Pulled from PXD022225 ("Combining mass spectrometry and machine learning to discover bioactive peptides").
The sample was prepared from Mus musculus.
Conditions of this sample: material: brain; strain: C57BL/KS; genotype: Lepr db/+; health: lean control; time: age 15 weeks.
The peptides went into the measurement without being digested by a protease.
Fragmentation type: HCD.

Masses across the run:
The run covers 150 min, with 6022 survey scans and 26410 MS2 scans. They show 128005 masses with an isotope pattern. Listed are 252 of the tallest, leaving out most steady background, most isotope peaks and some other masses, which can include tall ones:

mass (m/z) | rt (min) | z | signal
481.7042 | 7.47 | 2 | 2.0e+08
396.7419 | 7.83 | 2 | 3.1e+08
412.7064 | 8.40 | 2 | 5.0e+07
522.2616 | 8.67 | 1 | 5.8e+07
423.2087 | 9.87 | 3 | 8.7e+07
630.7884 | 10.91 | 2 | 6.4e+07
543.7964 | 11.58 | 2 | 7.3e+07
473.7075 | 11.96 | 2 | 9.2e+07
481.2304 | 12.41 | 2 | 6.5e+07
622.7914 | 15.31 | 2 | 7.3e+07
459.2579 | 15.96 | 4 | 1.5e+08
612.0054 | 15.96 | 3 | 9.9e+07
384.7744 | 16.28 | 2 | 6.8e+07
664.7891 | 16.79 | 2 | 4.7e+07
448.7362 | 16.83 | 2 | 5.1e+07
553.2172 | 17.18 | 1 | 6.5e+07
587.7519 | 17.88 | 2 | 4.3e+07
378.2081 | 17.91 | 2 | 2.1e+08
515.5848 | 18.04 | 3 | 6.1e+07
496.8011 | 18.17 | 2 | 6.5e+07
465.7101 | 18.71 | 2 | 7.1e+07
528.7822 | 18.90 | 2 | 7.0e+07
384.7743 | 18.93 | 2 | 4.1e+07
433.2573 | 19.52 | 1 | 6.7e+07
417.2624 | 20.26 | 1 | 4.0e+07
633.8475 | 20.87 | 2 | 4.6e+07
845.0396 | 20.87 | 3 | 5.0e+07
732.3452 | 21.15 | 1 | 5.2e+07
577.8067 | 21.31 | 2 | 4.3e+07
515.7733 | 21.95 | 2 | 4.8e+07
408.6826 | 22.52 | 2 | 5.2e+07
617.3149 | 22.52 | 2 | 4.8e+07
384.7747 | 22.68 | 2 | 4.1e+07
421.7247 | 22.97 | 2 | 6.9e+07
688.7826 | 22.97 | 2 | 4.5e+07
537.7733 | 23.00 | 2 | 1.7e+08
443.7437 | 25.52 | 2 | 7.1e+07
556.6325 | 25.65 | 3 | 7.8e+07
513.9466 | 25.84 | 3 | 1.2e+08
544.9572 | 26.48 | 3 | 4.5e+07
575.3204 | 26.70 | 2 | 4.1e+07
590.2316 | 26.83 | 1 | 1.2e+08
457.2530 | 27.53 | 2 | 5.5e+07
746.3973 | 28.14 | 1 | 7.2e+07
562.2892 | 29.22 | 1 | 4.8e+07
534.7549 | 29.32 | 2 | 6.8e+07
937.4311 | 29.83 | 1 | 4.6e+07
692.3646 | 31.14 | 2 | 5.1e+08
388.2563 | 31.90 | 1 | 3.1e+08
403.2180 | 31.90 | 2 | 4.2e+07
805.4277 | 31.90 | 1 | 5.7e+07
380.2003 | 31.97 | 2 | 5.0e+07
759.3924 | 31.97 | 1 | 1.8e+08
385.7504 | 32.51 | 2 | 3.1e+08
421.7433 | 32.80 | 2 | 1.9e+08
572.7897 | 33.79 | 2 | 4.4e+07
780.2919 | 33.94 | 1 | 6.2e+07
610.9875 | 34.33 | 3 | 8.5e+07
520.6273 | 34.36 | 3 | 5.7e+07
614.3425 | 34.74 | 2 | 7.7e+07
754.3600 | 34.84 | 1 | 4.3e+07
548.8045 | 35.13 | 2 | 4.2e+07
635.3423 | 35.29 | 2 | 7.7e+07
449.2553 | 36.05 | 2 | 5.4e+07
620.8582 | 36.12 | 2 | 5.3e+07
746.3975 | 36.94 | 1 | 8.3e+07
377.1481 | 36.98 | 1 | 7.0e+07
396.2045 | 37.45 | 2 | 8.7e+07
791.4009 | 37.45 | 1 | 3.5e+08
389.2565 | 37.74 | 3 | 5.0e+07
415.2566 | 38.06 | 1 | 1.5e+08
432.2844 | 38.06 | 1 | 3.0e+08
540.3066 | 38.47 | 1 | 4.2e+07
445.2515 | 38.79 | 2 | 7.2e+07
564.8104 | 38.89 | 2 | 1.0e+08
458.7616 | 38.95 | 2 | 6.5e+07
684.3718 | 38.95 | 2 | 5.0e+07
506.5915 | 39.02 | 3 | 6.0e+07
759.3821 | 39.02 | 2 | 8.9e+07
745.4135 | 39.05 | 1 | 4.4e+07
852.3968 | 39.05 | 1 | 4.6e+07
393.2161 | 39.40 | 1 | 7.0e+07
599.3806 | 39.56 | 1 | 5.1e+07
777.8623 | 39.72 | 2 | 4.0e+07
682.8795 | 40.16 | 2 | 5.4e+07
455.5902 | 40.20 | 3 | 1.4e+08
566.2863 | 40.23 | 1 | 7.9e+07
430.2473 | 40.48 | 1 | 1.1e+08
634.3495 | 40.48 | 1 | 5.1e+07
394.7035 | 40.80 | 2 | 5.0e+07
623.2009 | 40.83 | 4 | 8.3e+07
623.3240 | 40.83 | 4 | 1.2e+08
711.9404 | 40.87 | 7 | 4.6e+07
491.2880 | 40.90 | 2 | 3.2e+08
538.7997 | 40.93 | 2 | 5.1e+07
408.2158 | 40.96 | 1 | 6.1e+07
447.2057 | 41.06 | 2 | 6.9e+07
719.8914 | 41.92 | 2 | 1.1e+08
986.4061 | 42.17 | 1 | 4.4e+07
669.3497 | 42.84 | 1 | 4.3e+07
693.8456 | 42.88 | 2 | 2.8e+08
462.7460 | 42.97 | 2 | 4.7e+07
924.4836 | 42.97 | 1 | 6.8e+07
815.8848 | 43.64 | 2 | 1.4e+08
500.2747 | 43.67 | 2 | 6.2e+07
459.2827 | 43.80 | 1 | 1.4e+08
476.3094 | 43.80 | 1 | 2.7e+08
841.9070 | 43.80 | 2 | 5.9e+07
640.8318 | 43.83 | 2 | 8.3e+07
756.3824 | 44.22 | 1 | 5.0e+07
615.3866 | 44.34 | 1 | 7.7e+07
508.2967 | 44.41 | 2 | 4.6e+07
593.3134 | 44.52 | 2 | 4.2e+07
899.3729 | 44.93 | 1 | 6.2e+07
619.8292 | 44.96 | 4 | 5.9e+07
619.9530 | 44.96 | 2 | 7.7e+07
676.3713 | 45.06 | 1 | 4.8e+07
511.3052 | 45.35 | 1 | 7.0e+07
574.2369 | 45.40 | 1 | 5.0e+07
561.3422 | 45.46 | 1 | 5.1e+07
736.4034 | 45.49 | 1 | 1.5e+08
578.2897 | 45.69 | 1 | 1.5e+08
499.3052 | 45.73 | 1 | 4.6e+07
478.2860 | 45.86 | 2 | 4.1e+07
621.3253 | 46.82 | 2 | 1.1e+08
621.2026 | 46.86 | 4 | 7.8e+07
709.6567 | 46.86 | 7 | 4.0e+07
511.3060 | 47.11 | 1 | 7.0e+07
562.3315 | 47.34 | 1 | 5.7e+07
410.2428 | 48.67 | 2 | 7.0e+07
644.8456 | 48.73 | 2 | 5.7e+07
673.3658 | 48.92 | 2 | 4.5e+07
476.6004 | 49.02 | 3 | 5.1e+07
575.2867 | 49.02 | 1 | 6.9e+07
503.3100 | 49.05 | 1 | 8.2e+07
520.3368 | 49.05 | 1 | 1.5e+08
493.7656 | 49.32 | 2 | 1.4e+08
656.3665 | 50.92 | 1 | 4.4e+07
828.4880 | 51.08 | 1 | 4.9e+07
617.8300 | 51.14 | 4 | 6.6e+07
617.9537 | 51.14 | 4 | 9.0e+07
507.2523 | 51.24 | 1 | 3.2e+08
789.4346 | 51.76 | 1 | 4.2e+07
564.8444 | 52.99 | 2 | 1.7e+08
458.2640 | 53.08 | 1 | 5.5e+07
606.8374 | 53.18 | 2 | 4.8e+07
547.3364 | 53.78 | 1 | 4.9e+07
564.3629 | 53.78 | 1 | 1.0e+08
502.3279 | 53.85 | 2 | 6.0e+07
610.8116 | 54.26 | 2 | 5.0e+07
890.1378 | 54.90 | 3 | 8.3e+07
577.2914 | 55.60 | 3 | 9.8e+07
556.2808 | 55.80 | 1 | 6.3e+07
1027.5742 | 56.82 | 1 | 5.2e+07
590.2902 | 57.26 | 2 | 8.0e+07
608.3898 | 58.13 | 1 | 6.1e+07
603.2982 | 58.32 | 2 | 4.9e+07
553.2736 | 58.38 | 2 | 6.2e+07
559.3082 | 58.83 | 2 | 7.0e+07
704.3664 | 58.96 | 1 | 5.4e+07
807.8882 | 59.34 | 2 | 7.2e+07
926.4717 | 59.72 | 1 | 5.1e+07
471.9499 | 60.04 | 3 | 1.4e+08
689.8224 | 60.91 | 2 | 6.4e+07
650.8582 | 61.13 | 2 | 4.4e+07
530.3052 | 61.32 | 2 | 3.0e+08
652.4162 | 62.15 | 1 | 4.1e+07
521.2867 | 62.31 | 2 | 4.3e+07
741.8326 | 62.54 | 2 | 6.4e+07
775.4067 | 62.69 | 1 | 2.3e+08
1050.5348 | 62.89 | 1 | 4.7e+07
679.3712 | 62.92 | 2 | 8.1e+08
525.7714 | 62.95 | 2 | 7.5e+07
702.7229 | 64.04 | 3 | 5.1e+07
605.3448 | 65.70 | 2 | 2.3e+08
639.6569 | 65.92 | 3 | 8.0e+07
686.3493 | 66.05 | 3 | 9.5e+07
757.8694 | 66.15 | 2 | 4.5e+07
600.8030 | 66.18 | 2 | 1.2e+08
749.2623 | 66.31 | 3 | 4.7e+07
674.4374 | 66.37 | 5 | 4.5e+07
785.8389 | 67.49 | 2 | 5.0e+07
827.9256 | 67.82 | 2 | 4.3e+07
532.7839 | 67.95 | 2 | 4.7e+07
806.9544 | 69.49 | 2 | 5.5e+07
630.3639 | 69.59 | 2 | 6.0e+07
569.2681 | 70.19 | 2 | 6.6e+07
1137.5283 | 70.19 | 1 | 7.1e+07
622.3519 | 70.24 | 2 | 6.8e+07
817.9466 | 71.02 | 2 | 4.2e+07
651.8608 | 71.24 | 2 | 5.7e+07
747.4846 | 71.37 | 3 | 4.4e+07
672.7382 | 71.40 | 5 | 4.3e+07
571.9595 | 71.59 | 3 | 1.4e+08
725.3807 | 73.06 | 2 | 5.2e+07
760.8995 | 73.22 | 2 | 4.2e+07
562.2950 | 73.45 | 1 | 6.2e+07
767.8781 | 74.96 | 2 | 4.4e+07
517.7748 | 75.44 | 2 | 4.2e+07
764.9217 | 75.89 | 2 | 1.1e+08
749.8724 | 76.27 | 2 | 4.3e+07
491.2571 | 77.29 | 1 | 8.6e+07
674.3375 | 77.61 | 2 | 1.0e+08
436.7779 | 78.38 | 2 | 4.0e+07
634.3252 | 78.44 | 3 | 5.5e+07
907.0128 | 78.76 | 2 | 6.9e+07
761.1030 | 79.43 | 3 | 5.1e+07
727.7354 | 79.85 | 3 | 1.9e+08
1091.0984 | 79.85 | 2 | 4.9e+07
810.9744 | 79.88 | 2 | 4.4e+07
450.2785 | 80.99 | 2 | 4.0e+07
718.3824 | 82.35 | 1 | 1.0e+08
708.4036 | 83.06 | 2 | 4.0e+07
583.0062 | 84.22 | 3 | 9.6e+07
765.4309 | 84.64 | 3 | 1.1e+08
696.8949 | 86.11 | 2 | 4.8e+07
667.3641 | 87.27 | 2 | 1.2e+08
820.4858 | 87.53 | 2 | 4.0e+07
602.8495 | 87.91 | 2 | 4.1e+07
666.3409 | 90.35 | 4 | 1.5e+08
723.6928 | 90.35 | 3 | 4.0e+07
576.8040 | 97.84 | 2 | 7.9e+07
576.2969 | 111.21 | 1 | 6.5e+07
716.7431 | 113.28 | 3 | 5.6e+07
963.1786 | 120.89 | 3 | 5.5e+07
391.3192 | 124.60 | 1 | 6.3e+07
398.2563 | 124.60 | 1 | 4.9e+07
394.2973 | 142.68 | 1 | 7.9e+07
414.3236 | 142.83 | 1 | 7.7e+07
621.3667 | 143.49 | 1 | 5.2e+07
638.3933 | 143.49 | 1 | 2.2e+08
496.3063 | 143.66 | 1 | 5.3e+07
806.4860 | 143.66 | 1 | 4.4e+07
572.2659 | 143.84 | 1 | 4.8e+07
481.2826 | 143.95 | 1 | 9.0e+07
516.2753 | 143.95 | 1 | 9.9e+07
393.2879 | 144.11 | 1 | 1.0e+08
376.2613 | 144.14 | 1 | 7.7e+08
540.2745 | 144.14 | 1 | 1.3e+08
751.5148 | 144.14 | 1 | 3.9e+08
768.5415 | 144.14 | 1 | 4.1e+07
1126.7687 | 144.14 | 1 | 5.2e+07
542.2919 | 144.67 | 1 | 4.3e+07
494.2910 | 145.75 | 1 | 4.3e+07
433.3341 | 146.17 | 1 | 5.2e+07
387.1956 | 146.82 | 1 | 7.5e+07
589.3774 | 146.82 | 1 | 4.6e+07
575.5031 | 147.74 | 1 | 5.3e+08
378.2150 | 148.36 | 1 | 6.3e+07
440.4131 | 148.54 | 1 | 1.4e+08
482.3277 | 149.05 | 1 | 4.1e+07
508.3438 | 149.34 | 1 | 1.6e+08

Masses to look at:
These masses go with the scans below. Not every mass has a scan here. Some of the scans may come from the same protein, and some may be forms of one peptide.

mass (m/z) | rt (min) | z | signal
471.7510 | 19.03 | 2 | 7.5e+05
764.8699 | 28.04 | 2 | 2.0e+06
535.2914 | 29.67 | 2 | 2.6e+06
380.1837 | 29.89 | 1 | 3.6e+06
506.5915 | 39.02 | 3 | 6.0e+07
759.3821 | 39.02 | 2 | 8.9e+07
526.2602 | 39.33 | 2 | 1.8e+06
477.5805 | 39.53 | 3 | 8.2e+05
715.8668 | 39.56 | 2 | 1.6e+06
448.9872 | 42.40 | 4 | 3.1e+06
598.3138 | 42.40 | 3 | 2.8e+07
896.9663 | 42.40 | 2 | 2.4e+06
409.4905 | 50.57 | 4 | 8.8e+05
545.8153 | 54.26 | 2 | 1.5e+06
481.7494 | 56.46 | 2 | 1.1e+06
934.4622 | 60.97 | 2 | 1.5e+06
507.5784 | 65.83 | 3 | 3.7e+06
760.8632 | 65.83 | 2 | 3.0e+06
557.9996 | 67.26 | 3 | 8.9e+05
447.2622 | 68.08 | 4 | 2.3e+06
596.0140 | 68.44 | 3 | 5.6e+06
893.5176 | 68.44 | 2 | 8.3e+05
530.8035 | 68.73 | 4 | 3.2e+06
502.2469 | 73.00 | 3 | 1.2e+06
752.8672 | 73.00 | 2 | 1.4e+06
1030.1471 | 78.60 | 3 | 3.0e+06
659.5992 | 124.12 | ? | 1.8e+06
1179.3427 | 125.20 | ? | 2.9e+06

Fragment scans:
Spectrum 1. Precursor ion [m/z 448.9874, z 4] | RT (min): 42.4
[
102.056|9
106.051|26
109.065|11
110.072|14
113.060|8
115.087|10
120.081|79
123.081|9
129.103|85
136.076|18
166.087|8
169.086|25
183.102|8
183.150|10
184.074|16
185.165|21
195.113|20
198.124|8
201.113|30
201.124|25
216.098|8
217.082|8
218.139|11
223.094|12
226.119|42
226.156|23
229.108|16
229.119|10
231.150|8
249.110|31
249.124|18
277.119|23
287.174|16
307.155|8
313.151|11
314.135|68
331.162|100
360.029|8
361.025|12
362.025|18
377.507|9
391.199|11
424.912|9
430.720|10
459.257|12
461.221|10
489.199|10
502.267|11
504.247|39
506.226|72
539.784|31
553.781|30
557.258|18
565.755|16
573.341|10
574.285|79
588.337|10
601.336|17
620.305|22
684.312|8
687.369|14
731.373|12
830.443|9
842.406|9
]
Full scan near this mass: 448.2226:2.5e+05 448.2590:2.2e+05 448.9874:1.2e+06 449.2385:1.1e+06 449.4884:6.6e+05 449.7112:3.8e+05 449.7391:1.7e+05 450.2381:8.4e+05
Ion assignments: E immonium = 102.056, y1 = 106.051, F immonium = 120.081, internal PQ-CO = 198.124, internal EV-CO = 201.124, y2-H2O = 216.098, y2-NH3 = 217.082, internal PQ = 226.119, internal PK = 226.156, internal EV = 229.119, internal FE-CO = 249.124, internal FE = 277.119, y3-H2O = 313.151, y3-NH3 = 314.135, y3 = 331.162, b3 = 391.199, b7-H2O^2 = 430.720, y4 = 459.257, b4-NH3 = 489.199, internal PKFE = 502.267, b8^2 = 504.247, b4 = 506.226, b9^2 = 553.781, y5-NH3 = 557.258, y5 = 574.285, internal PKFEV = 601.336, y6 = 687.369, b6 = 731.373
Proposed peptide: KFDDPKFEVIDKPQS
ID confidence: 99%
Alternative assignments: none in contention
From: ATP synthase peripheral stalk subunit F6, mitochondrial (Atp5pf, P97450)

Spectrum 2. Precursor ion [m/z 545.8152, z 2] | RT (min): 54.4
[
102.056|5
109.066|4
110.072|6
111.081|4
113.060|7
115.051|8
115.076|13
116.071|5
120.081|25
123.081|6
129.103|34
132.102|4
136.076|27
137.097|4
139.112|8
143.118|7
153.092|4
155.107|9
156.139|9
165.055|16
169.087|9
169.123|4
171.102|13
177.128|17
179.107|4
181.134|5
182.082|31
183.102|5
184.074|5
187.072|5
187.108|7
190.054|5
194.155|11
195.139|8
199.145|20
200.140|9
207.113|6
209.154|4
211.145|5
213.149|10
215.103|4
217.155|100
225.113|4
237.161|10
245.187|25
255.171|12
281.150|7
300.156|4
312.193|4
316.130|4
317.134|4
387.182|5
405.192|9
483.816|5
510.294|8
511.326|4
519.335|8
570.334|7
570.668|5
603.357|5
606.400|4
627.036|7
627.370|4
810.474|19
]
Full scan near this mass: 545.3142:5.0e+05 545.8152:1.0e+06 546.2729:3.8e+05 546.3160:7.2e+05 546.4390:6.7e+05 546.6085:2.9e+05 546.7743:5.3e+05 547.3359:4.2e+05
Ion assignments: Y immonium = 136.076, y1 = 182.082, b2 = 200.140, y2 = 281.150, y9^2 = 510.294, b5 = 511.326, b6-H2O = 606.400, b8 = 810.474
Proposed peptide: AKTPLIADVY
ID confidence: 90%
Alternative assignments: none in contention
From: N-acylethanolamine-hydrolyzing acid amidase (Naaa, Q9D7V9)

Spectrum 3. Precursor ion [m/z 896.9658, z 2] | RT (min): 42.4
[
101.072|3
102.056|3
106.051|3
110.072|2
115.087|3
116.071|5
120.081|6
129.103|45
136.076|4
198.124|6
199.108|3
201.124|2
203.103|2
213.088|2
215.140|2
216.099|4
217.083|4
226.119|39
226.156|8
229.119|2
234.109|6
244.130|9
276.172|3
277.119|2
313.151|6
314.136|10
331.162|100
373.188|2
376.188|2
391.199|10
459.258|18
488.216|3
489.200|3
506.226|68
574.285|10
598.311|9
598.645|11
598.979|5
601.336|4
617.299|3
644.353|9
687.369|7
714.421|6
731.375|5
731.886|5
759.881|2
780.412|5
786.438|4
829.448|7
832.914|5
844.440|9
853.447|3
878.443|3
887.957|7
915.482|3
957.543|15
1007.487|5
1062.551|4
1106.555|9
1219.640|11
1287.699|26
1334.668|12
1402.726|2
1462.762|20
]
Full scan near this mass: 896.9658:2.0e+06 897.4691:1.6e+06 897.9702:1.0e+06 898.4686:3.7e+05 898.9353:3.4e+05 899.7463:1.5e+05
Same neutral mass as scan 1, at another charge and at about the same time. Recurring here: that scan's b3, b4, b6, y1, y3, y4, y5 and y6.
Ion assignments: Q immonium = 101.072, E immonium = 102.056, y1 = 106.051, F immonium = 120.081, internal PQ-CO = 198.124, internal EV-CO = 201.124, internal DP = 213.088, y2-H2O = 216.099, y2-NH3 = 217.083, internal PQ = 226.119, internal PK = 226.156, internal EV = 229.119, y2 = 234.109, internal DK = 244.130, b2 = 276.172, internal FE = 277.119, y3-H2O = 313.151, y3-NH3 = 314.136, y3 = 331.162, b3-H2O = 373.188, internal FEV = 376.188, b3 = 391.199, y4 = 459.258, b4-H2O = 488.216, b4-NH3 = 489.200, b4 = 506.226, y5 = 574.285, internal PKFEV = 601.336, y11^2 = 644.353, y6 = 687.369, internal PKFEVI = 714.421, b6 = 731.375, b12^2 = 731.886, b13^2 = 780.412, y7 = 786.438, y14^2 = 832.914, b14^2 = 844.440, b7 = 878.443, parent-H2O^2 = 887.957, y8 = 915.482, b8 = 1007.487, y9 = 1062.551, b9 = 1106.555, b10 = 1219.640, y11 = 1287.699, b11 = 1334.668, y12 = 1402.726, b12 = 1462.762
Proposed peptide: KFDDPKFEVIDKPQS
ID confidence: 99%
Alternative assignments: none in contention
From: ATP synthase peripheral stalk subunit F6, mitochondrial (Atp5pf, P97450)

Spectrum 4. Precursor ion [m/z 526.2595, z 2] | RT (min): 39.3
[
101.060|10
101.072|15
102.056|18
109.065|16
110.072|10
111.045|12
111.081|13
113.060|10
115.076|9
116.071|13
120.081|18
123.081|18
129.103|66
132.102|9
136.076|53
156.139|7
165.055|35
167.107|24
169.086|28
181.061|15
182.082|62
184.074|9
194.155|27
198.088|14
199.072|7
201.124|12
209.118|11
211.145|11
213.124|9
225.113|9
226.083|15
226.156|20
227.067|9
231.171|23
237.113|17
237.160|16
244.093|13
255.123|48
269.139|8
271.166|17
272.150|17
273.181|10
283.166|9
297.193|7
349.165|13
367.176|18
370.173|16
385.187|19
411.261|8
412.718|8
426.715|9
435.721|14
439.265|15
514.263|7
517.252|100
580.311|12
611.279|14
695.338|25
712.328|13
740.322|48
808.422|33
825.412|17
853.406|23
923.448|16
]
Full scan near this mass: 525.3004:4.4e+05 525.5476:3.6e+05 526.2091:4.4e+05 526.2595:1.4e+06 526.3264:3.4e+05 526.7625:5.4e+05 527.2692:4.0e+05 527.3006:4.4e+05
Ion assignments: a1 = 101.072, E immonium = 102.056, Y immonium = 136.076, y1 = 182.082, b2-H2O = 226.083, b2-NH3 = 227.067, b2 = 244.093, b6-H2O^2 = 370.173, b7-H2O^2 = 426.715, b7^2 = 435.721, internal LDRE = 514.263, parent-H2O^2 = 517.252, y4 = 580.311, b5-NH3 = 611.279, y5 = 695.338, b6-NH3 = 740.322, y6 = 808.422, b7-NH3 = 853.406, y7 = 923.448
Proposed peptide: QDLDRELY
ID confidence: 99%
Alternative assignments: none in contention
From: ATP synthase peripheral stalk subunit F6, mitochondrial (Atp5pf, P97450)

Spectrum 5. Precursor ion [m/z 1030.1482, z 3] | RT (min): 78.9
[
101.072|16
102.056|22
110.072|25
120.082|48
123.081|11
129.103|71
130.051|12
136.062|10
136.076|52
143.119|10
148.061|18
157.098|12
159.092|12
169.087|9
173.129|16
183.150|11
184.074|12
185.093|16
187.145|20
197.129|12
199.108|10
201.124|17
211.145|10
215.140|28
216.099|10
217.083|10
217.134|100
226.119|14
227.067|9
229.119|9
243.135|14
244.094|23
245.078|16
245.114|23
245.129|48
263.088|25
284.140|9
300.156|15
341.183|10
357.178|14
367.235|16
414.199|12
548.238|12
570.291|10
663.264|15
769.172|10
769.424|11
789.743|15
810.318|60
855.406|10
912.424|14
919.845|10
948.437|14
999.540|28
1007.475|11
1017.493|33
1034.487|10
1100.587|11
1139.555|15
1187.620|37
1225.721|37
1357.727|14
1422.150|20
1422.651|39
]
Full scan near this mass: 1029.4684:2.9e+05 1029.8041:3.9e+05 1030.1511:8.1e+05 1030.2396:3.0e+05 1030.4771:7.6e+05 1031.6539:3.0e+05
Ion assignments: none
Proposed peptide: unknown

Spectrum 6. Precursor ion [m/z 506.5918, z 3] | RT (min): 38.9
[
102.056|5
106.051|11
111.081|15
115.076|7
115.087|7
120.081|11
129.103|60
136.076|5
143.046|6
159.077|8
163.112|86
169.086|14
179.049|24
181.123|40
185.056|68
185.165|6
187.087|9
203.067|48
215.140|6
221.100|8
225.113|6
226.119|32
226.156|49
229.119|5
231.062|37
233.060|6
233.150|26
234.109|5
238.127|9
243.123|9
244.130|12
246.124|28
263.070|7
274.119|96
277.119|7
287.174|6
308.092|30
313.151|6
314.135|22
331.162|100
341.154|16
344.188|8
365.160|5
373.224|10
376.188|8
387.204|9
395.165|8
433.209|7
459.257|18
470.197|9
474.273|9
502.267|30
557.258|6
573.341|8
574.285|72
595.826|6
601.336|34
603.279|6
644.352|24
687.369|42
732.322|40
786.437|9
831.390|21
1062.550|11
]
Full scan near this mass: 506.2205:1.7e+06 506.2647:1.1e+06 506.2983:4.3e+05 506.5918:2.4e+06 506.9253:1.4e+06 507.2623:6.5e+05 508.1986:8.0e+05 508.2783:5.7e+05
Against scan 3, this peptide measures about 275.16 Da lighter. Shared peaks include that scan's y2, y3, y4, y5, y6, y7, y9 and y11^2. Moved by the same mass: that scan's b4 to 231.062 (b2 here), b7 to 603.279 (b5 here), b8 to 732.322 (b6 here), b9 to 831.390 (b7 here).
Ion assignments: E immonium = 102.056, y1 = 106.051, F immonium = 120.081, a2 = 203.067, b2 = 231.062, y2 = 234.109, y3-H2O = 313.151, y3-NH3 = 314.135, y3 = 331.162, y6^2 = 344.188, internal PKF = 373.224, internal FEV = 376.188, y4 = 459.257, internal PKFE = 502.267, y5-NH3 = 557.258, y5 = 574.285, y10^2 = 595.826, internal PKFEV = 601.336, b5 = 603.279, y11^2 = 644.352, y6 = 687.369, b6 = 732.322, y7 = 786.437, b7 = 831.390, y9 = 1062.550
Proposed peptide: DDPKFEVIDKPQS
ID confidence: 99%
Alternative assignments: none in contention
From: ATP synthase peripheral stalk subunit F6, mitochondrial (Atp5pf, P97450)

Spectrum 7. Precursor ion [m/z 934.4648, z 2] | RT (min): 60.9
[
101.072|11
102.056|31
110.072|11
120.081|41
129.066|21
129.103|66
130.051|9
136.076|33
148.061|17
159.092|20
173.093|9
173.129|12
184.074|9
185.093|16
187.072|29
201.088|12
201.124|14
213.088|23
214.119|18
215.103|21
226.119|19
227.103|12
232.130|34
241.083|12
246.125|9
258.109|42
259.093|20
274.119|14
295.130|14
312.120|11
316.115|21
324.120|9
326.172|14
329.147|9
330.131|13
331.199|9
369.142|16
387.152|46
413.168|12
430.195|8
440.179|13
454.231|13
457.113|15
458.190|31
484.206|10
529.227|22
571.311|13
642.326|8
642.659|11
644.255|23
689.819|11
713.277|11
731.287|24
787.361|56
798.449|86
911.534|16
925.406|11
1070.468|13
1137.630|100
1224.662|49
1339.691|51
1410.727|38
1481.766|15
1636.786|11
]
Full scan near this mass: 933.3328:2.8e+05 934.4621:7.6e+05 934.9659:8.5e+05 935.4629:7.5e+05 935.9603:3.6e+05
Ion assignments: a2 = 101.072, E immonium = 102.056, b2 = 129.066, internal EA-CO = 173.093, internal SP = 185.093, internal GE = 187.072, internal EA = 201.088, y2-H2O = 214.119, y2-NH3 = 215.103, internal PE = 227.103, y2 = 232.130, internal EE-H2O = 241.083, b3 = 258.109, internal EE = 259.093, internal EEA-H2O = 312.120, internal GEE = 316.115, internal EEA = 330.131, y3 = 331.199, b4-H2O = 369.142, b4 = 387.152, a5 = 430.195, b5-H2O = 440.179, b5 = 458.190, b6 = 529.227, b7 = 644.255, b8-H2O = 713.277, b8 = 731.287, y7 = 798.449, y8 = 911.534, b11 = 1070.468, y10 = 1137.630, y11 = 1224.662, y12 = 1339.691, y13 = 1410.727, y14 = 1481.766, b16 = 1636.786
Proposed peptide: AGEEAADSPELPRDVVNV
ID confidence: 99%
Alternative assignments: none in contention
From: Ferredoxin-2, mitochondrial (Fdx2, Q9CPW2)

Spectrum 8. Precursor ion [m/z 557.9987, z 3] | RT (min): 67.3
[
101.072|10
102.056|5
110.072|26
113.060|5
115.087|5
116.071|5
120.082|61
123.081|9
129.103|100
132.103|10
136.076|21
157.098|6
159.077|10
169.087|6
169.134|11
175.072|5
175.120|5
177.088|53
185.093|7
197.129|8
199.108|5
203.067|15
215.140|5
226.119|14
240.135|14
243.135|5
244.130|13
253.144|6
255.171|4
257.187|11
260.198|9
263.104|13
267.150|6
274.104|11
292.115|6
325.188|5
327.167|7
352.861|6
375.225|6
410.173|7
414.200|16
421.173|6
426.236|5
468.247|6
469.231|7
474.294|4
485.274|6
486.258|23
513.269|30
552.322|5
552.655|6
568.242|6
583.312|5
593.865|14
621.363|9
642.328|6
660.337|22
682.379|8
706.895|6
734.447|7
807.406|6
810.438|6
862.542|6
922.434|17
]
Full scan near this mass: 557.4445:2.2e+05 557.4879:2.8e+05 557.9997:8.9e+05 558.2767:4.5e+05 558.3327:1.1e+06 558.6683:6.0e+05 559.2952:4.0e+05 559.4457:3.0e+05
Ion assignments: Q immonium = 101.072, E immonium = 102.056, F immonium = 120.082, y1 = 132.103, b2-H2O = 240.135, y2 = 260.198, internal PVQ = 325.188, y3 = 375.225, b4-H2O = 468.247, b4-NH3 = 469.231, y4 = 474.294, b4 = 486.258, parent-NH3^3 = 552.322, parent-NH3^3 M+1 = 552.655, b5 = 583.312, y10^2 = 593.865, y5 = 621.363, b6 = 682.379, b12^2 = 706.895, y6 = 734.447, b7 = 810.438, y7 = 862.542
Proposed peptide: KELDPVQKLFVDKI
ID confidence: 99%
Alternative assignments: none in contention
From: ATP synthase peripheral stalk subunit F6, mitochondrial (Atp5pf, P97450)

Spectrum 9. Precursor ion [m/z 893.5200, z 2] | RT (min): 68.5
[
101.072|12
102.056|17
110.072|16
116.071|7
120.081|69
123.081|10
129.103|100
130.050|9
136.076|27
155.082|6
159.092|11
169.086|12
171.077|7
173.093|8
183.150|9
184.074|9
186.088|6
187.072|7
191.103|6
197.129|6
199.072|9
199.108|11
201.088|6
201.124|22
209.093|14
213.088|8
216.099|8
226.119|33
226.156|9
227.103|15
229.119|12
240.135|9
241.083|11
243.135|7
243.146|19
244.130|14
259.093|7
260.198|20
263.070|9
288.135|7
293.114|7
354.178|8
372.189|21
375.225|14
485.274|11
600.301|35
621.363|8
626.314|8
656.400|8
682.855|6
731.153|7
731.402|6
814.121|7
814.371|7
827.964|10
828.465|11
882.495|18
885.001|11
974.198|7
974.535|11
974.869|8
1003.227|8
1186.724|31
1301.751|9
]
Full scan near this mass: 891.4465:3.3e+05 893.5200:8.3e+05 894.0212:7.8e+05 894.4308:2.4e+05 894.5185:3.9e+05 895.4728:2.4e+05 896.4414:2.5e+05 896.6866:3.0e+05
Compared with scan 8, this peptide measures about 114.05 Da heavier. The peaks in common include scan 8's y2, y3 and y5. Shifted by that mass: scan 8's b4 to 600.301 (b5 here).
Ion assignments: Q immonium = 101.072, E immonium = 102.056, F immonium = 120.081, b2-NH3 = 226.119, b2 = 243.146, y2 = 260.198, b3-H2O = 354.178, b3 = 372.189, y3 = 375.225, b4 = 485.274, b5 = 600.301, y5 = 621.363, b14^2 = 827.964, b14^2 M+1 = 828.465, parent-NH3^2 = 885.001, y10 = 1186.724, y11 = 1301.751
Proposed peptide: NKELDPVQKLFVDKI
ID confidence: 99%
Alternative assignments: none in contention
From: ATP synthase peripheral stalk subunit F6, mitochondrial (Atp5pf, P97450)

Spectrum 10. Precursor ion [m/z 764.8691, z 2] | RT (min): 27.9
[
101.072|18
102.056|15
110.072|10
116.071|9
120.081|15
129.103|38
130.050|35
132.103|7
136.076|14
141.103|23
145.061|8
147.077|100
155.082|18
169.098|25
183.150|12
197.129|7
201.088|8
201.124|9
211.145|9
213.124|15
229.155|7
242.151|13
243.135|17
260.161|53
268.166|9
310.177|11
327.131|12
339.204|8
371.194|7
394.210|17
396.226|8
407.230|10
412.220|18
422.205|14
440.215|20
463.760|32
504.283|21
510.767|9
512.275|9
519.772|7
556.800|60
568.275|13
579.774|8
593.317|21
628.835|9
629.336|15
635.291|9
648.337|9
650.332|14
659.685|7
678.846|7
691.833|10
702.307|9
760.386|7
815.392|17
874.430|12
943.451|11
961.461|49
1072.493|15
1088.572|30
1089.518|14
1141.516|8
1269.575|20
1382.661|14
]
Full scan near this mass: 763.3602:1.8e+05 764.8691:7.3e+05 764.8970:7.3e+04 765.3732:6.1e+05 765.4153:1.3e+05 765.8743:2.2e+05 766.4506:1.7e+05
Ion assignments: Q immonium = 101.072, E immonium = 102.056, y1-NH3 = 130.050, a2 = 145.061, y1 = 147.077, internal GP = 155.082, internal PL-CO = 183.150, internal PL = 211.145, y2-H2O = 242.151, y2-NH3 = 243.135, y2 = 260.161, internal GPL = 268.166, b4 = 327.131, internal PLQ = 339.204, y3-NH3 = 371.194, internal GPLQ = 396.226, a5 = 412.220, b5-H2O = 422.205, b5 = 440.215, b6 = 568.275, b12^2 = 635.291, y11^2 = 650.332, y12^2 = 678.846, b13^2 = 691.833, y6 = 760.386, y7 = 874.430, y8-H2O = 943.451, y8 = 961.461, y9-NH3 = 1072.493, y9 = 1089.518, b11 = 1141.516, b12 = 1269.575, b13 = 1382.661
Proposed peptide: GDGPLQSNDKEQLQ
ID confidence: 99%
Alternative assignments: none in contention
From: Rabphilin-3A (Rph3a, P47708)

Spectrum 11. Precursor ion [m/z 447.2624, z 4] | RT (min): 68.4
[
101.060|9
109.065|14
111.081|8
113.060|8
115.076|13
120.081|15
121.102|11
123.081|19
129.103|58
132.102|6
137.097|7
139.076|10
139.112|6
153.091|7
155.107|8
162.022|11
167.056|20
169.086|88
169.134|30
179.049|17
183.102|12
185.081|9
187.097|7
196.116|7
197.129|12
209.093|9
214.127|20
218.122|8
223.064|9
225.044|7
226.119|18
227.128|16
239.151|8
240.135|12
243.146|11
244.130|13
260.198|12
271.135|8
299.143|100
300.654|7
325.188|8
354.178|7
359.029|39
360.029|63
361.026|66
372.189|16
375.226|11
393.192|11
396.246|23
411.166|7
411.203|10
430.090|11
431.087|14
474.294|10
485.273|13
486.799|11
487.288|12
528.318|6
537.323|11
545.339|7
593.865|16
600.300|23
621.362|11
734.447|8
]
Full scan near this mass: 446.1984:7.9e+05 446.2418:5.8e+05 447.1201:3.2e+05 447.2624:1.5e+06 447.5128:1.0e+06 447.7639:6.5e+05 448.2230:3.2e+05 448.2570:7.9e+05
The same neutral mass as scan 9, in a different charge state and at about the same time. The peaks in common include scan 9's b2, b3, b4, b5, y2, y3 and y5.
Ion assignments: F immonium = 120.081, y1 = 132.102, b2-NH3 = 226.119, b2 = 243.146, y2 = 260.198, b5^2 = 300.654, internal PVQ = 325.188, b3-H2O = 354.178, b3 = 372.189, y3 = 375.226, y10^3 = 396.246, y4 = 474.294, b4 = 485.273, y8-H2O^2 = 486.799, y8-NH3^2 = 487.288, y9^2 = 545.339, y10^2 = 593.865, b5 = 600.300, y5 = 621.362, y6 = 734.447
Proposed peptide: NKELDPVQKLFVDKI
ID confidence: 99%
Alternative assignments: none in contention
From: ATP synthase peripheral stalk subunit F6, mitochondrial (Atp5pf, P97450)

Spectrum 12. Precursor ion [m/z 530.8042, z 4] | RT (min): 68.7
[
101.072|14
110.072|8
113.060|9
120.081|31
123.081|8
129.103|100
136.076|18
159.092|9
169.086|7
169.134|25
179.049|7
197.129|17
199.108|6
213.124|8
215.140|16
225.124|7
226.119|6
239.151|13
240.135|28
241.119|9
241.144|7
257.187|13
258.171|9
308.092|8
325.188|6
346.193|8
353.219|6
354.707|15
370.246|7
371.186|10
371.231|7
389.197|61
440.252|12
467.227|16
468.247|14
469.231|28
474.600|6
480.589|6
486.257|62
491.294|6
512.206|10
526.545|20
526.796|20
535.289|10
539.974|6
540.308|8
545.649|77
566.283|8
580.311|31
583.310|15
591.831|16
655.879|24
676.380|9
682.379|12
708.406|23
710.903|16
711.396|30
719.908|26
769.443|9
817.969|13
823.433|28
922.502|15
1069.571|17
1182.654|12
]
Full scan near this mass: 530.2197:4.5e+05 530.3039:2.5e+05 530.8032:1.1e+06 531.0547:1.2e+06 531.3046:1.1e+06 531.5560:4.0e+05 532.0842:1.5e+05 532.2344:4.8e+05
Compared with scan 8, this peptide measures about 448.21 Da heavier. Recurring here: that scan's b4, b5 and b6. Shifted by that mass: scan 8's y1 to 580.311 (y4 here), y2 to 708.406 (y5 here), y3 to 823.433 (y6 here), y4 to 922.502 (y7 here), y5 to 1069.571 (y8 here).
Ion assignments: Q immonium = 101.072, F immonium = 120.081, Y immonium = 136.076, internal PV-CO = 169.134, internal PV = 197.129, b2-H2O = 240.135, b2-NH3 = 241.119, internal PVQ = 325.188, y5-NH3^2 = 346.193, b3-H2O = 353.219, y5^2 = 354.707, internal QKL = 370.246, b3 = 371.231, y3 = 467.227, b4-H2O = 468.247, b4-NH3 = 469.231, b4 = 486.257, parent-NH3^4 = 526.545, parent-NH3^4 M+1 = 526.796, y8^2 = 535.289, y13^3 = 545.649, b5-NH3 = 566.283, y4 = 580.311, b5 = 583.310, y9^2 = 591.831, y10^2 = 655.879, b6 = 682.379, y5 = 708.406, y11-H2O^2 = 710.903, y11-NH3^2 = 711.396, y11^2 = 719.908, y12^2 = 769.443, y13^2 = 817.969, y6 = 823.433, y7 = 922.502, y8 = 1069.571, y9 = 1182.654
Proposed peptide: KELDPVQKLFVDKIREY
ID confidence: 99%
Alternative assignments: none in contention
From: ATP synthase peripheral stalk subunit F6, mitochondrial (Atp5pf, P97450)

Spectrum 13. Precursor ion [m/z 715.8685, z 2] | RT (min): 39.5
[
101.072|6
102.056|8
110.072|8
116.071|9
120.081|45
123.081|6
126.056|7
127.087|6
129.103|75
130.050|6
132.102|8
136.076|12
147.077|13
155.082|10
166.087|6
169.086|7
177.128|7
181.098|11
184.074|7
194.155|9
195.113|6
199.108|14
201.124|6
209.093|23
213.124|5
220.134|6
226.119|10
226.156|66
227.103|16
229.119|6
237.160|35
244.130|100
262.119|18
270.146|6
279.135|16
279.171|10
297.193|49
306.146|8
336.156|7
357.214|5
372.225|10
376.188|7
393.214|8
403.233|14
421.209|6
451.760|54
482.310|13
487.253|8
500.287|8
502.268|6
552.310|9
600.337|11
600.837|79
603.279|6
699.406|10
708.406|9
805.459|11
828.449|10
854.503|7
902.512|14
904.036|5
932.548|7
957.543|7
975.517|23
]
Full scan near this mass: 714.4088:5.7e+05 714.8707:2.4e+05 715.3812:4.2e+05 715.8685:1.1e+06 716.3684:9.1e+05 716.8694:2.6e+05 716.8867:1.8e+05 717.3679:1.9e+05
Relative to scan 6, this peptide measures about 87.03 Da lighter. The peaks in common include scan 6's b5. Moved by the same mass: scan 6's y2 to 147.077 (y1 here), y3 to 244.130 (y2 here), y4 to 372.225 (y3 here), y5 to 487.253 (y4 here), y6 to 600.337 (y5 here).
Ion assignments: Q immonium = 101.072, E immonium = 102.056, F immonium = 120.081, y1-NH3 = 130.050, y1 = 147.077, y2-H2O = 226.119, y2-NH3 = 227.103, y2 = 244.130, internal IDK = 357.214, y3 = 372.225, internal FEV = 376.188, y4 = 487.253, internal PKFE = 502.268, y9^2 = 552.310, y5 = 600.337, y10^2 = 600.837, b5 = 603.279, y6 = 699.406, y7 = 828.449, y8 = 975.517
Proposed peptide: DDPKFEVIDKPQ
ID confidence: 99%
Alternative assignments: none in contention
From: ATP synthase peripheral stalk subunit F6, mitochondrial (Atp5pf, P97450)

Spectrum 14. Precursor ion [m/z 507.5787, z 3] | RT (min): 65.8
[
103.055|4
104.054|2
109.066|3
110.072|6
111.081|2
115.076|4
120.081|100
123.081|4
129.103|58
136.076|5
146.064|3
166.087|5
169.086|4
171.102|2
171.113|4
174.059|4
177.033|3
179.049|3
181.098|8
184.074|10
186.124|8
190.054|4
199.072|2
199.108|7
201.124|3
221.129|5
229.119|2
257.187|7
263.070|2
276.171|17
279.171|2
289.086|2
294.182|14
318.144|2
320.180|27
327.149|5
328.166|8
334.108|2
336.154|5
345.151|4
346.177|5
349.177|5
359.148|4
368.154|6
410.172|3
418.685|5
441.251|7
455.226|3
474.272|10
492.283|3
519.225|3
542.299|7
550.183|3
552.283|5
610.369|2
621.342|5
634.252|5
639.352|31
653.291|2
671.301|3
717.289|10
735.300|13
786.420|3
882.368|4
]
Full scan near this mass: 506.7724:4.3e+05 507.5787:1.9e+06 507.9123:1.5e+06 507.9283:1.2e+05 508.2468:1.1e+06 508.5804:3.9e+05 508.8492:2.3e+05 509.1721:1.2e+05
Ion assignments: M immonium = 104.054, F immonium = 120.081, y1 = 166.087, internal PT-CO = 171.113, internal PT-H2O = 181.098, b2 = 186.124, internal PT = 199.108, y3^2 = 221.129, internal M(+15.99)D = 263.070, y2-H2O = 276.171, y2 = 294.182, y5^2 = 320.180, internal TFP-H2O = 328.166, internal GEM(+15.99) = 334.108, internal TFP = 346.177, b7-H2O^2 = 359.148, b7^2 = 368.154, y3 = 441.251, b5-CH4SO = 455.226, internal PTFK = 474.272, b5 = 519.225, y4 = 542.299, y5-H2O = 621.342, b6 = 634.252, y5 = 639.352, b7-CH4SO = 671.301, b7-H2O = 717.289, b7 = 735.300, y6 = 786.420, b8 = 882.368
Proposed peptide: GKGEM(+15.99)DTFPTFKF
ID confidence: 99%
Alternative assignments: none in contention
From: ATP synthase peripheral stalk subunit F6, mitochondrial (Atp5pf, P97450)

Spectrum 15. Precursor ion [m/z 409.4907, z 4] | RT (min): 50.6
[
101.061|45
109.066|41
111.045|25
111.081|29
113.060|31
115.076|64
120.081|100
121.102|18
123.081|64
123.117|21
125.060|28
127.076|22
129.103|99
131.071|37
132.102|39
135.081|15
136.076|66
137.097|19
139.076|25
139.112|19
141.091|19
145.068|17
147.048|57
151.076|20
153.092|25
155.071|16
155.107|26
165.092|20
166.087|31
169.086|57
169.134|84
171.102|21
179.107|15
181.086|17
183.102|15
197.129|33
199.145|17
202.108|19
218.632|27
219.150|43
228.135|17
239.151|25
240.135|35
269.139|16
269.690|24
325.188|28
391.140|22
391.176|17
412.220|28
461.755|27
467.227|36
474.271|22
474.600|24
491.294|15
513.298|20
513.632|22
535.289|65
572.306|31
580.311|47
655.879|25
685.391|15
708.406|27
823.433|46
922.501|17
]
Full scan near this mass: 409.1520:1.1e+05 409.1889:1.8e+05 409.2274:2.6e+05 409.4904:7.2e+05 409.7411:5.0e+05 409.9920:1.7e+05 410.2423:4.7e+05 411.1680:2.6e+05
Compared with scan 12, this peptide measures about 485.25 Da lighter. The peaks in common include that scan's y3, y4, y5, y6, y7, y8^2 and y10^2. Moved by the same mass: scan 12's b6 to 197.129 (b2 here).
Ion assignments: F immonium = 120.081, Y immonium = 136.076, a2 = 169.134, b2 = 197.129, b4-NH3^2 = 218.632, b3 = 325.188, y6^2 = 412.220, y7^2 = 461.755, y3 = 467.227, y12^3 = 513.298, y12^3 M+1 = 513.632, y8^2 = 535.289, y4 = 580.311, y10^2 = 655.879, y5 = 708.406, y6 = 823.433, y7 = 922.501
Proposed peptide: PVQKLFVDKIREY
ID confidence: 99%
Alternative assignments: none in contention
From: ATP synthase peripheral stalk subunit F6, mitochondrial (Atp5pf, P97450)

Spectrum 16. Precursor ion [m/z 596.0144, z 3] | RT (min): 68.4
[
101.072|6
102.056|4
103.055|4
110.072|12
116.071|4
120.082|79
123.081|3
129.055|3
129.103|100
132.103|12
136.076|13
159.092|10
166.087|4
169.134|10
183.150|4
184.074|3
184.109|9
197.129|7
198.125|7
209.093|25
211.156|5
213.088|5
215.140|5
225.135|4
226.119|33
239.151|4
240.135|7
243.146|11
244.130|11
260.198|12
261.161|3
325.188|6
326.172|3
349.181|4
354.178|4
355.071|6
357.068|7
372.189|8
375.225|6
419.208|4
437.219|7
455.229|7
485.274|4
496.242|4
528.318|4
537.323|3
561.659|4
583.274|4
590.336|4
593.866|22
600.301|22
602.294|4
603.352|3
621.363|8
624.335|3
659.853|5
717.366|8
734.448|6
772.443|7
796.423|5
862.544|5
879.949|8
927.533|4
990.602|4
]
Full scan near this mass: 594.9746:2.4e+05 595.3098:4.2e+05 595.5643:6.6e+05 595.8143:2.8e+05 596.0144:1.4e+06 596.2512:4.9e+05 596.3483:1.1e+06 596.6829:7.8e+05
The same neutral mass as scan 11, in a different charge state and at about the same time. The peaks in common include that scan's b4, b5, y1, y2, y3, y5, y6 and y10^2.
Ion assignments: Q immonium = 101.072, E immonium = 102.056, F immonium = 120.082, y1 = 132.103, internal PV-CO = 169.134, internal PV = 197.129, internal DP = 213.088, b2-H2O = 225.135, b2-NH3 = 226.119, b2 = 243.146, internal DK = 244.130, y2 = 260.198, internal LF = 261.161, internal PVQ = 325.188, internal LDP = 326.172, b6^2 = 349.181, b3-H2O = 354.178, b3 = 372.189, y3 = 375.225, b4 = 485.274, b5-NH3 = 583.274, parent-NH3^3 = 590.336, y10^2 = 593.866, b5 = 600.301, y5-H2O = 603.352, y5 = 621.363, y6 = 734.448, y13^2 = 772.443, b7 = 796.423, y7 = 862.544, y8 = 990.602
Proposed peptide: NKELDPVQKLFVDKI
ID confidence: 99%
Alternative assignments: none in contention
From: ATP synthase peripheral stalk subunit F6, mitochondrial (Atp5pf, P97450)

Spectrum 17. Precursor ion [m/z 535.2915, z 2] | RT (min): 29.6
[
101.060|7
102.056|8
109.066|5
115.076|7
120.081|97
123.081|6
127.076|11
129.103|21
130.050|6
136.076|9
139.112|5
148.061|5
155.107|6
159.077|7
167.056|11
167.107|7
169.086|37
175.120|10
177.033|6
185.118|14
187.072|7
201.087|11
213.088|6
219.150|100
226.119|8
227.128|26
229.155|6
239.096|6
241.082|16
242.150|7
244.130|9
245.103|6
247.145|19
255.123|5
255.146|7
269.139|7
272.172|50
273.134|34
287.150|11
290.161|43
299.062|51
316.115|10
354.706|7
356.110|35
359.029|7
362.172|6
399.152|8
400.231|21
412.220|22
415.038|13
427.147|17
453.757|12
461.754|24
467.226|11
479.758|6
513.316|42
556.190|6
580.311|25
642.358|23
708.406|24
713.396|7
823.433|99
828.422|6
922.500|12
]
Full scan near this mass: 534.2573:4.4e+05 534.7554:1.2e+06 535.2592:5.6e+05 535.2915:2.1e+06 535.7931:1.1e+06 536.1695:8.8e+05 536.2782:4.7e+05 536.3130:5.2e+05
Against scan 15, the neutral mass is about 565.37 Da lighter. The peaks in common include scan 15's y3, y4, y5, y6, y6^2, y7 and y7^2.
Ion assignments: E immonium = 102.056, F immonium = 120.081, Y immonium = 136.076, a2 = 219.150, b2 = 247.145, y5^2 = 354.706, b3 = 362.172, y6^2 = 412.220, y7^2 = 461.754, y3 = 467.226, internal DKIR = 513.316, y4 = 580.311, y5 = 708.406, y6 = 823.433, y7 = 922.500
Proposed peptide: FVDKIREY
ID confidence: 99%
Alternative assignments: none in contention
From: ATP synthase peripheral stalk subunit F6, mitochondrial (Atp5pf, P97450)

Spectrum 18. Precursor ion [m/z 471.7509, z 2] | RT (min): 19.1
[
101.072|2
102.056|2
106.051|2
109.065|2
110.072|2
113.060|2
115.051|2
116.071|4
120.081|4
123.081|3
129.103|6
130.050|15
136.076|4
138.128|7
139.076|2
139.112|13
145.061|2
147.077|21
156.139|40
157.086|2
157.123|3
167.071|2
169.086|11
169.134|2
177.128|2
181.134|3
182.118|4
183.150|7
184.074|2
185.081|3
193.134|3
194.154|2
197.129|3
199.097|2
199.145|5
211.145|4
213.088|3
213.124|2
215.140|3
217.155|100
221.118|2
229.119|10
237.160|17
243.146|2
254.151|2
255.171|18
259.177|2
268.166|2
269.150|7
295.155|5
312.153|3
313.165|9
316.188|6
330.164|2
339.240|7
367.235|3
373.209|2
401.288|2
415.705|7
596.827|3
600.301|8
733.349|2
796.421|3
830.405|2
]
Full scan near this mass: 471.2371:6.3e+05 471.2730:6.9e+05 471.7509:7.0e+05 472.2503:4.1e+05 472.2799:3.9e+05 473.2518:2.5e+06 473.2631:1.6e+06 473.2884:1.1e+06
Compared with scan 16, the neutral mass is about 843.53 Da lighter. The peaks in common include scan 16's b2, b5 and b7.
Ion assignments: Q immonium = 101.072, E immonium = 102.056, y1-NH3 = 130.050, y1 = 147.077, y2-NH3 = 229.119, b2 = 243.146, b5 = 600.301, b7 = 796.421
Proposed peptide: NKELDPVQ
ID confidence: 75%
Alternative assignments: none in contention
From: ATP synthase peripheral stalk subunit F6, mitochondrial (Atp5pf, P97450), if the peptide is right

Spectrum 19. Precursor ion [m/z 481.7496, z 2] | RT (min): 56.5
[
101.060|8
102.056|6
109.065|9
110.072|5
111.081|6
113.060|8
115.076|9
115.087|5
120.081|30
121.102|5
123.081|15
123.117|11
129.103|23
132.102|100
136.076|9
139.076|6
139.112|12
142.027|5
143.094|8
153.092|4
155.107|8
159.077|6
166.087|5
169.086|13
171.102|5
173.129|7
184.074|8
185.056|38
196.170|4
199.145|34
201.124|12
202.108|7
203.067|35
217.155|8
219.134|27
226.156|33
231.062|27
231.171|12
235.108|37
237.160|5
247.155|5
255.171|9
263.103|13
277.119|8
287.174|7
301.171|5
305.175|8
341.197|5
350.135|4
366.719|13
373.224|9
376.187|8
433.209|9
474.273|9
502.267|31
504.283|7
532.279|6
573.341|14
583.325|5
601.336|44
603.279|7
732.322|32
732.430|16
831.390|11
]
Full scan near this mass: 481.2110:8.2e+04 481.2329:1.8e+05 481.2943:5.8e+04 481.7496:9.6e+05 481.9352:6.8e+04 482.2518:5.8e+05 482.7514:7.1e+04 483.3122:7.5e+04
Relative to scan 13, the neutral mass is about 468.24 Da lighter. Recurring here: scan 13's b5. Shifted by that mass, divided by the ion's charge: scan 13's y5 to 132.102 (y1 here), y6 to 231.171 (y2 here), y10^2 to 366.719 (y6^2 here).
Ion assignments: E immonium = 102.056, F immonium = 120.081, y1 = 132.102, a2 = 203.067, b2 = 231.062, y2 = 231.171, y6^2 = 366.719, internal PKF = 373.224, internal FEV = 376.187, internal PKFE = 502.267, internal KFEV = 504.283, internal PKFEV = 601.336, b5 = 603.279, b6 = 732.322, y6 = 732.430, b7 = 831.390
Proposed peptide: DDPKFEVI
ID confidence: 95%
Alternative assignments: none in contention
From: ATP synthase peripheral stalk subunit F6, mitochondrial (Atp5pf, P97450)

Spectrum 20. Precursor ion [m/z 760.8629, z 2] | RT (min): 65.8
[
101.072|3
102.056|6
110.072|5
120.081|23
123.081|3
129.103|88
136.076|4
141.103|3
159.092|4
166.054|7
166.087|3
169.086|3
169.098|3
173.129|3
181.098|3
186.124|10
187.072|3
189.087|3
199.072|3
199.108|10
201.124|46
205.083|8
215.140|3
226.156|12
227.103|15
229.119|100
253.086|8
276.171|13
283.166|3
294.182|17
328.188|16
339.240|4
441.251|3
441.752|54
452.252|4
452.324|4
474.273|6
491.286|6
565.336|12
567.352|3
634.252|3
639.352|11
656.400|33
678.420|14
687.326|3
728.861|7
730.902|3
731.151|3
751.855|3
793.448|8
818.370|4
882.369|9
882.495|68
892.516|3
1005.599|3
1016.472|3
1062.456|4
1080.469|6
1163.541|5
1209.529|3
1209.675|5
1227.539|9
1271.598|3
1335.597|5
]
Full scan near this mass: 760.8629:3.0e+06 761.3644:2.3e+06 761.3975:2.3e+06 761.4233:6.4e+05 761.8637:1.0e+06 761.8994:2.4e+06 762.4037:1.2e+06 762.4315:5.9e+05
Same neutral mass as scan 14, in a different charge state and at about the same time. The peaks in common include scan 14's b2, b6, b8, y1, y2, y3 and y5.
Ion assignments: E immonium = 102.056, F immonium = 120.081, y1 = 166.087, b2-NH3 = 169.098, b2 = 186.124, y2-H2O = 276.171, y2 = 294.182, y3 = 441.251, b6 = 634.252, y5 = 639.352, parent-CH4SO^2 = 728.861, parent-H2O^2 = 751.855, b8-CH4SO = 818.370, b8 = 882.369, b10-CH4SO = 1016.472, b10-H2O = 1062.456, b10 = 1080.469, b11-CH4SO = 1163.541, b11-H2O = 1209.529, b11 = 1227.539, y11-CH4SO = 1271.598, y11 = 1335.597
Proposed peptide: GKGEM(+15.99)DTFPTFKF
ID confidence: 98%
Alternative assignments: none in contention
From: ATP synthase peripheral stalk subunit F6, mitochondrial (Atp5pf, P97450)

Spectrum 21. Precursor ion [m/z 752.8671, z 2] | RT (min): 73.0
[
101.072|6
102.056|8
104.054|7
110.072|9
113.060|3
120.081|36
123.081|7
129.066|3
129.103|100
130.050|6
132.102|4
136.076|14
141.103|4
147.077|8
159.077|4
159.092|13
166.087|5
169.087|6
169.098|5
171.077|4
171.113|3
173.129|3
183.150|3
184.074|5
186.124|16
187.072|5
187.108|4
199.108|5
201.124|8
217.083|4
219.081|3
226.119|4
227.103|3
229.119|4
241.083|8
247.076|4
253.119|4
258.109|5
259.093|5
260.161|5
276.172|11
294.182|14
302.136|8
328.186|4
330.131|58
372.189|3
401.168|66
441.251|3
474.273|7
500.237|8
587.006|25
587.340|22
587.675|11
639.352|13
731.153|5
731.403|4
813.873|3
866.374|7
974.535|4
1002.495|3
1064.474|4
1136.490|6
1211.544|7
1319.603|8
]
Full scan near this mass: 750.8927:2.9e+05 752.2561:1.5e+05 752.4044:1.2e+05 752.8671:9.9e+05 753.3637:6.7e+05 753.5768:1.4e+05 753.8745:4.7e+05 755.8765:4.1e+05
Against scan 20, this peptide measures about 15.99 Da lighter. The peaks in common include that scan's b2, y1, y2, y3 and y5. Shifted by that mass: that scan's b8 to 866.374, b10 to 1064.474, b11 to 1211.544, y11 to 1319.603.
Ion assignments: E immonium = 102.056, M immonium = 104.054, F immonium = 120.081, y1 = 166.087, b2-NH3 = 169.098, b2 = 186.124, b3-NH3 = 226.119, y2-H2O = 276.172, y2 = 294.182, b4 = 372.189, y3 = 441.251, internal PTFK = 474.273, y5 = 639.352, b8 = 866.374, y8 = 1002.495, b10 = 1064.474, b11 = 1211.544, y11 = 1319.603
Proposed peptide: GKGEMDTFPTFKF
ID confidence: 99%
Alternative assignments: none in contention
From: ATP synthase peripheral stalk subunit F6, mitochondrial (Atp5pf, P97450)

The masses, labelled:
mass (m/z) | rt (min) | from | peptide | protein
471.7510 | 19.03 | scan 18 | NKELDPVQ (uncertain) | Atp5pf, if the peptide is right
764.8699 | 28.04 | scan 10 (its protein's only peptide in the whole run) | GDGPLQSNDKEQLQ | Rph3a (rests on one peptide)
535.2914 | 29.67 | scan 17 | FVDKIREY | Atp5pf
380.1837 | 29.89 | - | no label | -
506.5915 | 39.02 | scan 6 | DDPKFEVIDKPQS | Atp5pf
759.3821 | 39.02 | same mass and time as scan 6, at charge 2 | DDPKFEVIDKPQS | Atp5pf
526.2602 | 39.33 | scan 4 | QDLDRELY | Atp5pf
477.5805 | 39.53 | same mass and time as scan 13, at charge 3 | DDPKFEVIDKPQ | Atp5pf
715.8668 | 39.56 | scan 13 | DDPKFEVIDKPQ | Atp5pf
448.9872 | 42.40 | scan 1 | KFDDPKFEVIDKPQS | Atp5pf
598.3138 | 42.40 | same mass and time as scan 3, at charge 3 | KFDDPKFEVIDKPQS | Atp5pf
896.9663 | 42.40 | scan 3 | KFDDPKFEVIDKPQS | Atp5pf
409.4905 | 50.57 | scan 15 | PVQKLFVDKIREY | Atp5pf
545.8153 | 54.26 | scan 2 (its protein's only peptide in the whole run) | AKTPLIADVY | Naaa (rests on one peptide)
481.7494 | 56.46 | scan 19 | DDPKFEVI | Atp5pf
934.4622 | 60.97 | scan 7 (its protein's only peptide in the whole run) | AGEEAADSPELPRDVVNV | Fdx2 (rests on one peptide)
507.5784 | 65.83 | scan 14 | GKGEM(+15.99)DTFPTFKF | Atp5pf
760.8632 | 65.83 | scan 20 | GKGEM(+15.99)DTFPTFKF | Atp5pf
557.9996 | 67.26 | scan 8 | KELDPVQKLFVDKI | Atp5pf
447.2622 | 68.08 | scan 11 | NKELDPVQKLFVDKI | Atp5pf
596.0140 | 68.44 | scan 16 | NKELDPVQKLFVDKI | Atp5pf
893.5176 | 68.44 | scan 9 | NKELDPVQKLFVDKI | Atp5pf
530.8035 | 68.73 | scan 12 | KELDPVQKLFVDKIREY | Atp5pf
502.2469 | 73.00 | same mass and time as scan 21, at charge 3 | GKGEMDTFPTFKF | Atp5pf
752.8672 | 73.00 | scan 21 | GKGEMDTFPTFKF | Atp5pf
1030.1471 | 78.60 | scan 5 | no label | -
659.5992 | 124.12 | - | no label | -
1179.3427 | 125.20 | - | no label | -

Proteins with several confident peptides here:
- Scans 1, 3, 4, 6, 8, 9, 11, 12, 13, 14, 15, 16, 17, 19, 20 and 21: 11 peptides of ATP synthase peripheral stalk subunit F6, mitochondrial (Atp5pf, P97450). These scans cover residues 33-50, 69-76 and 83-108 of its 108 residues. Scan 18 may belong here too.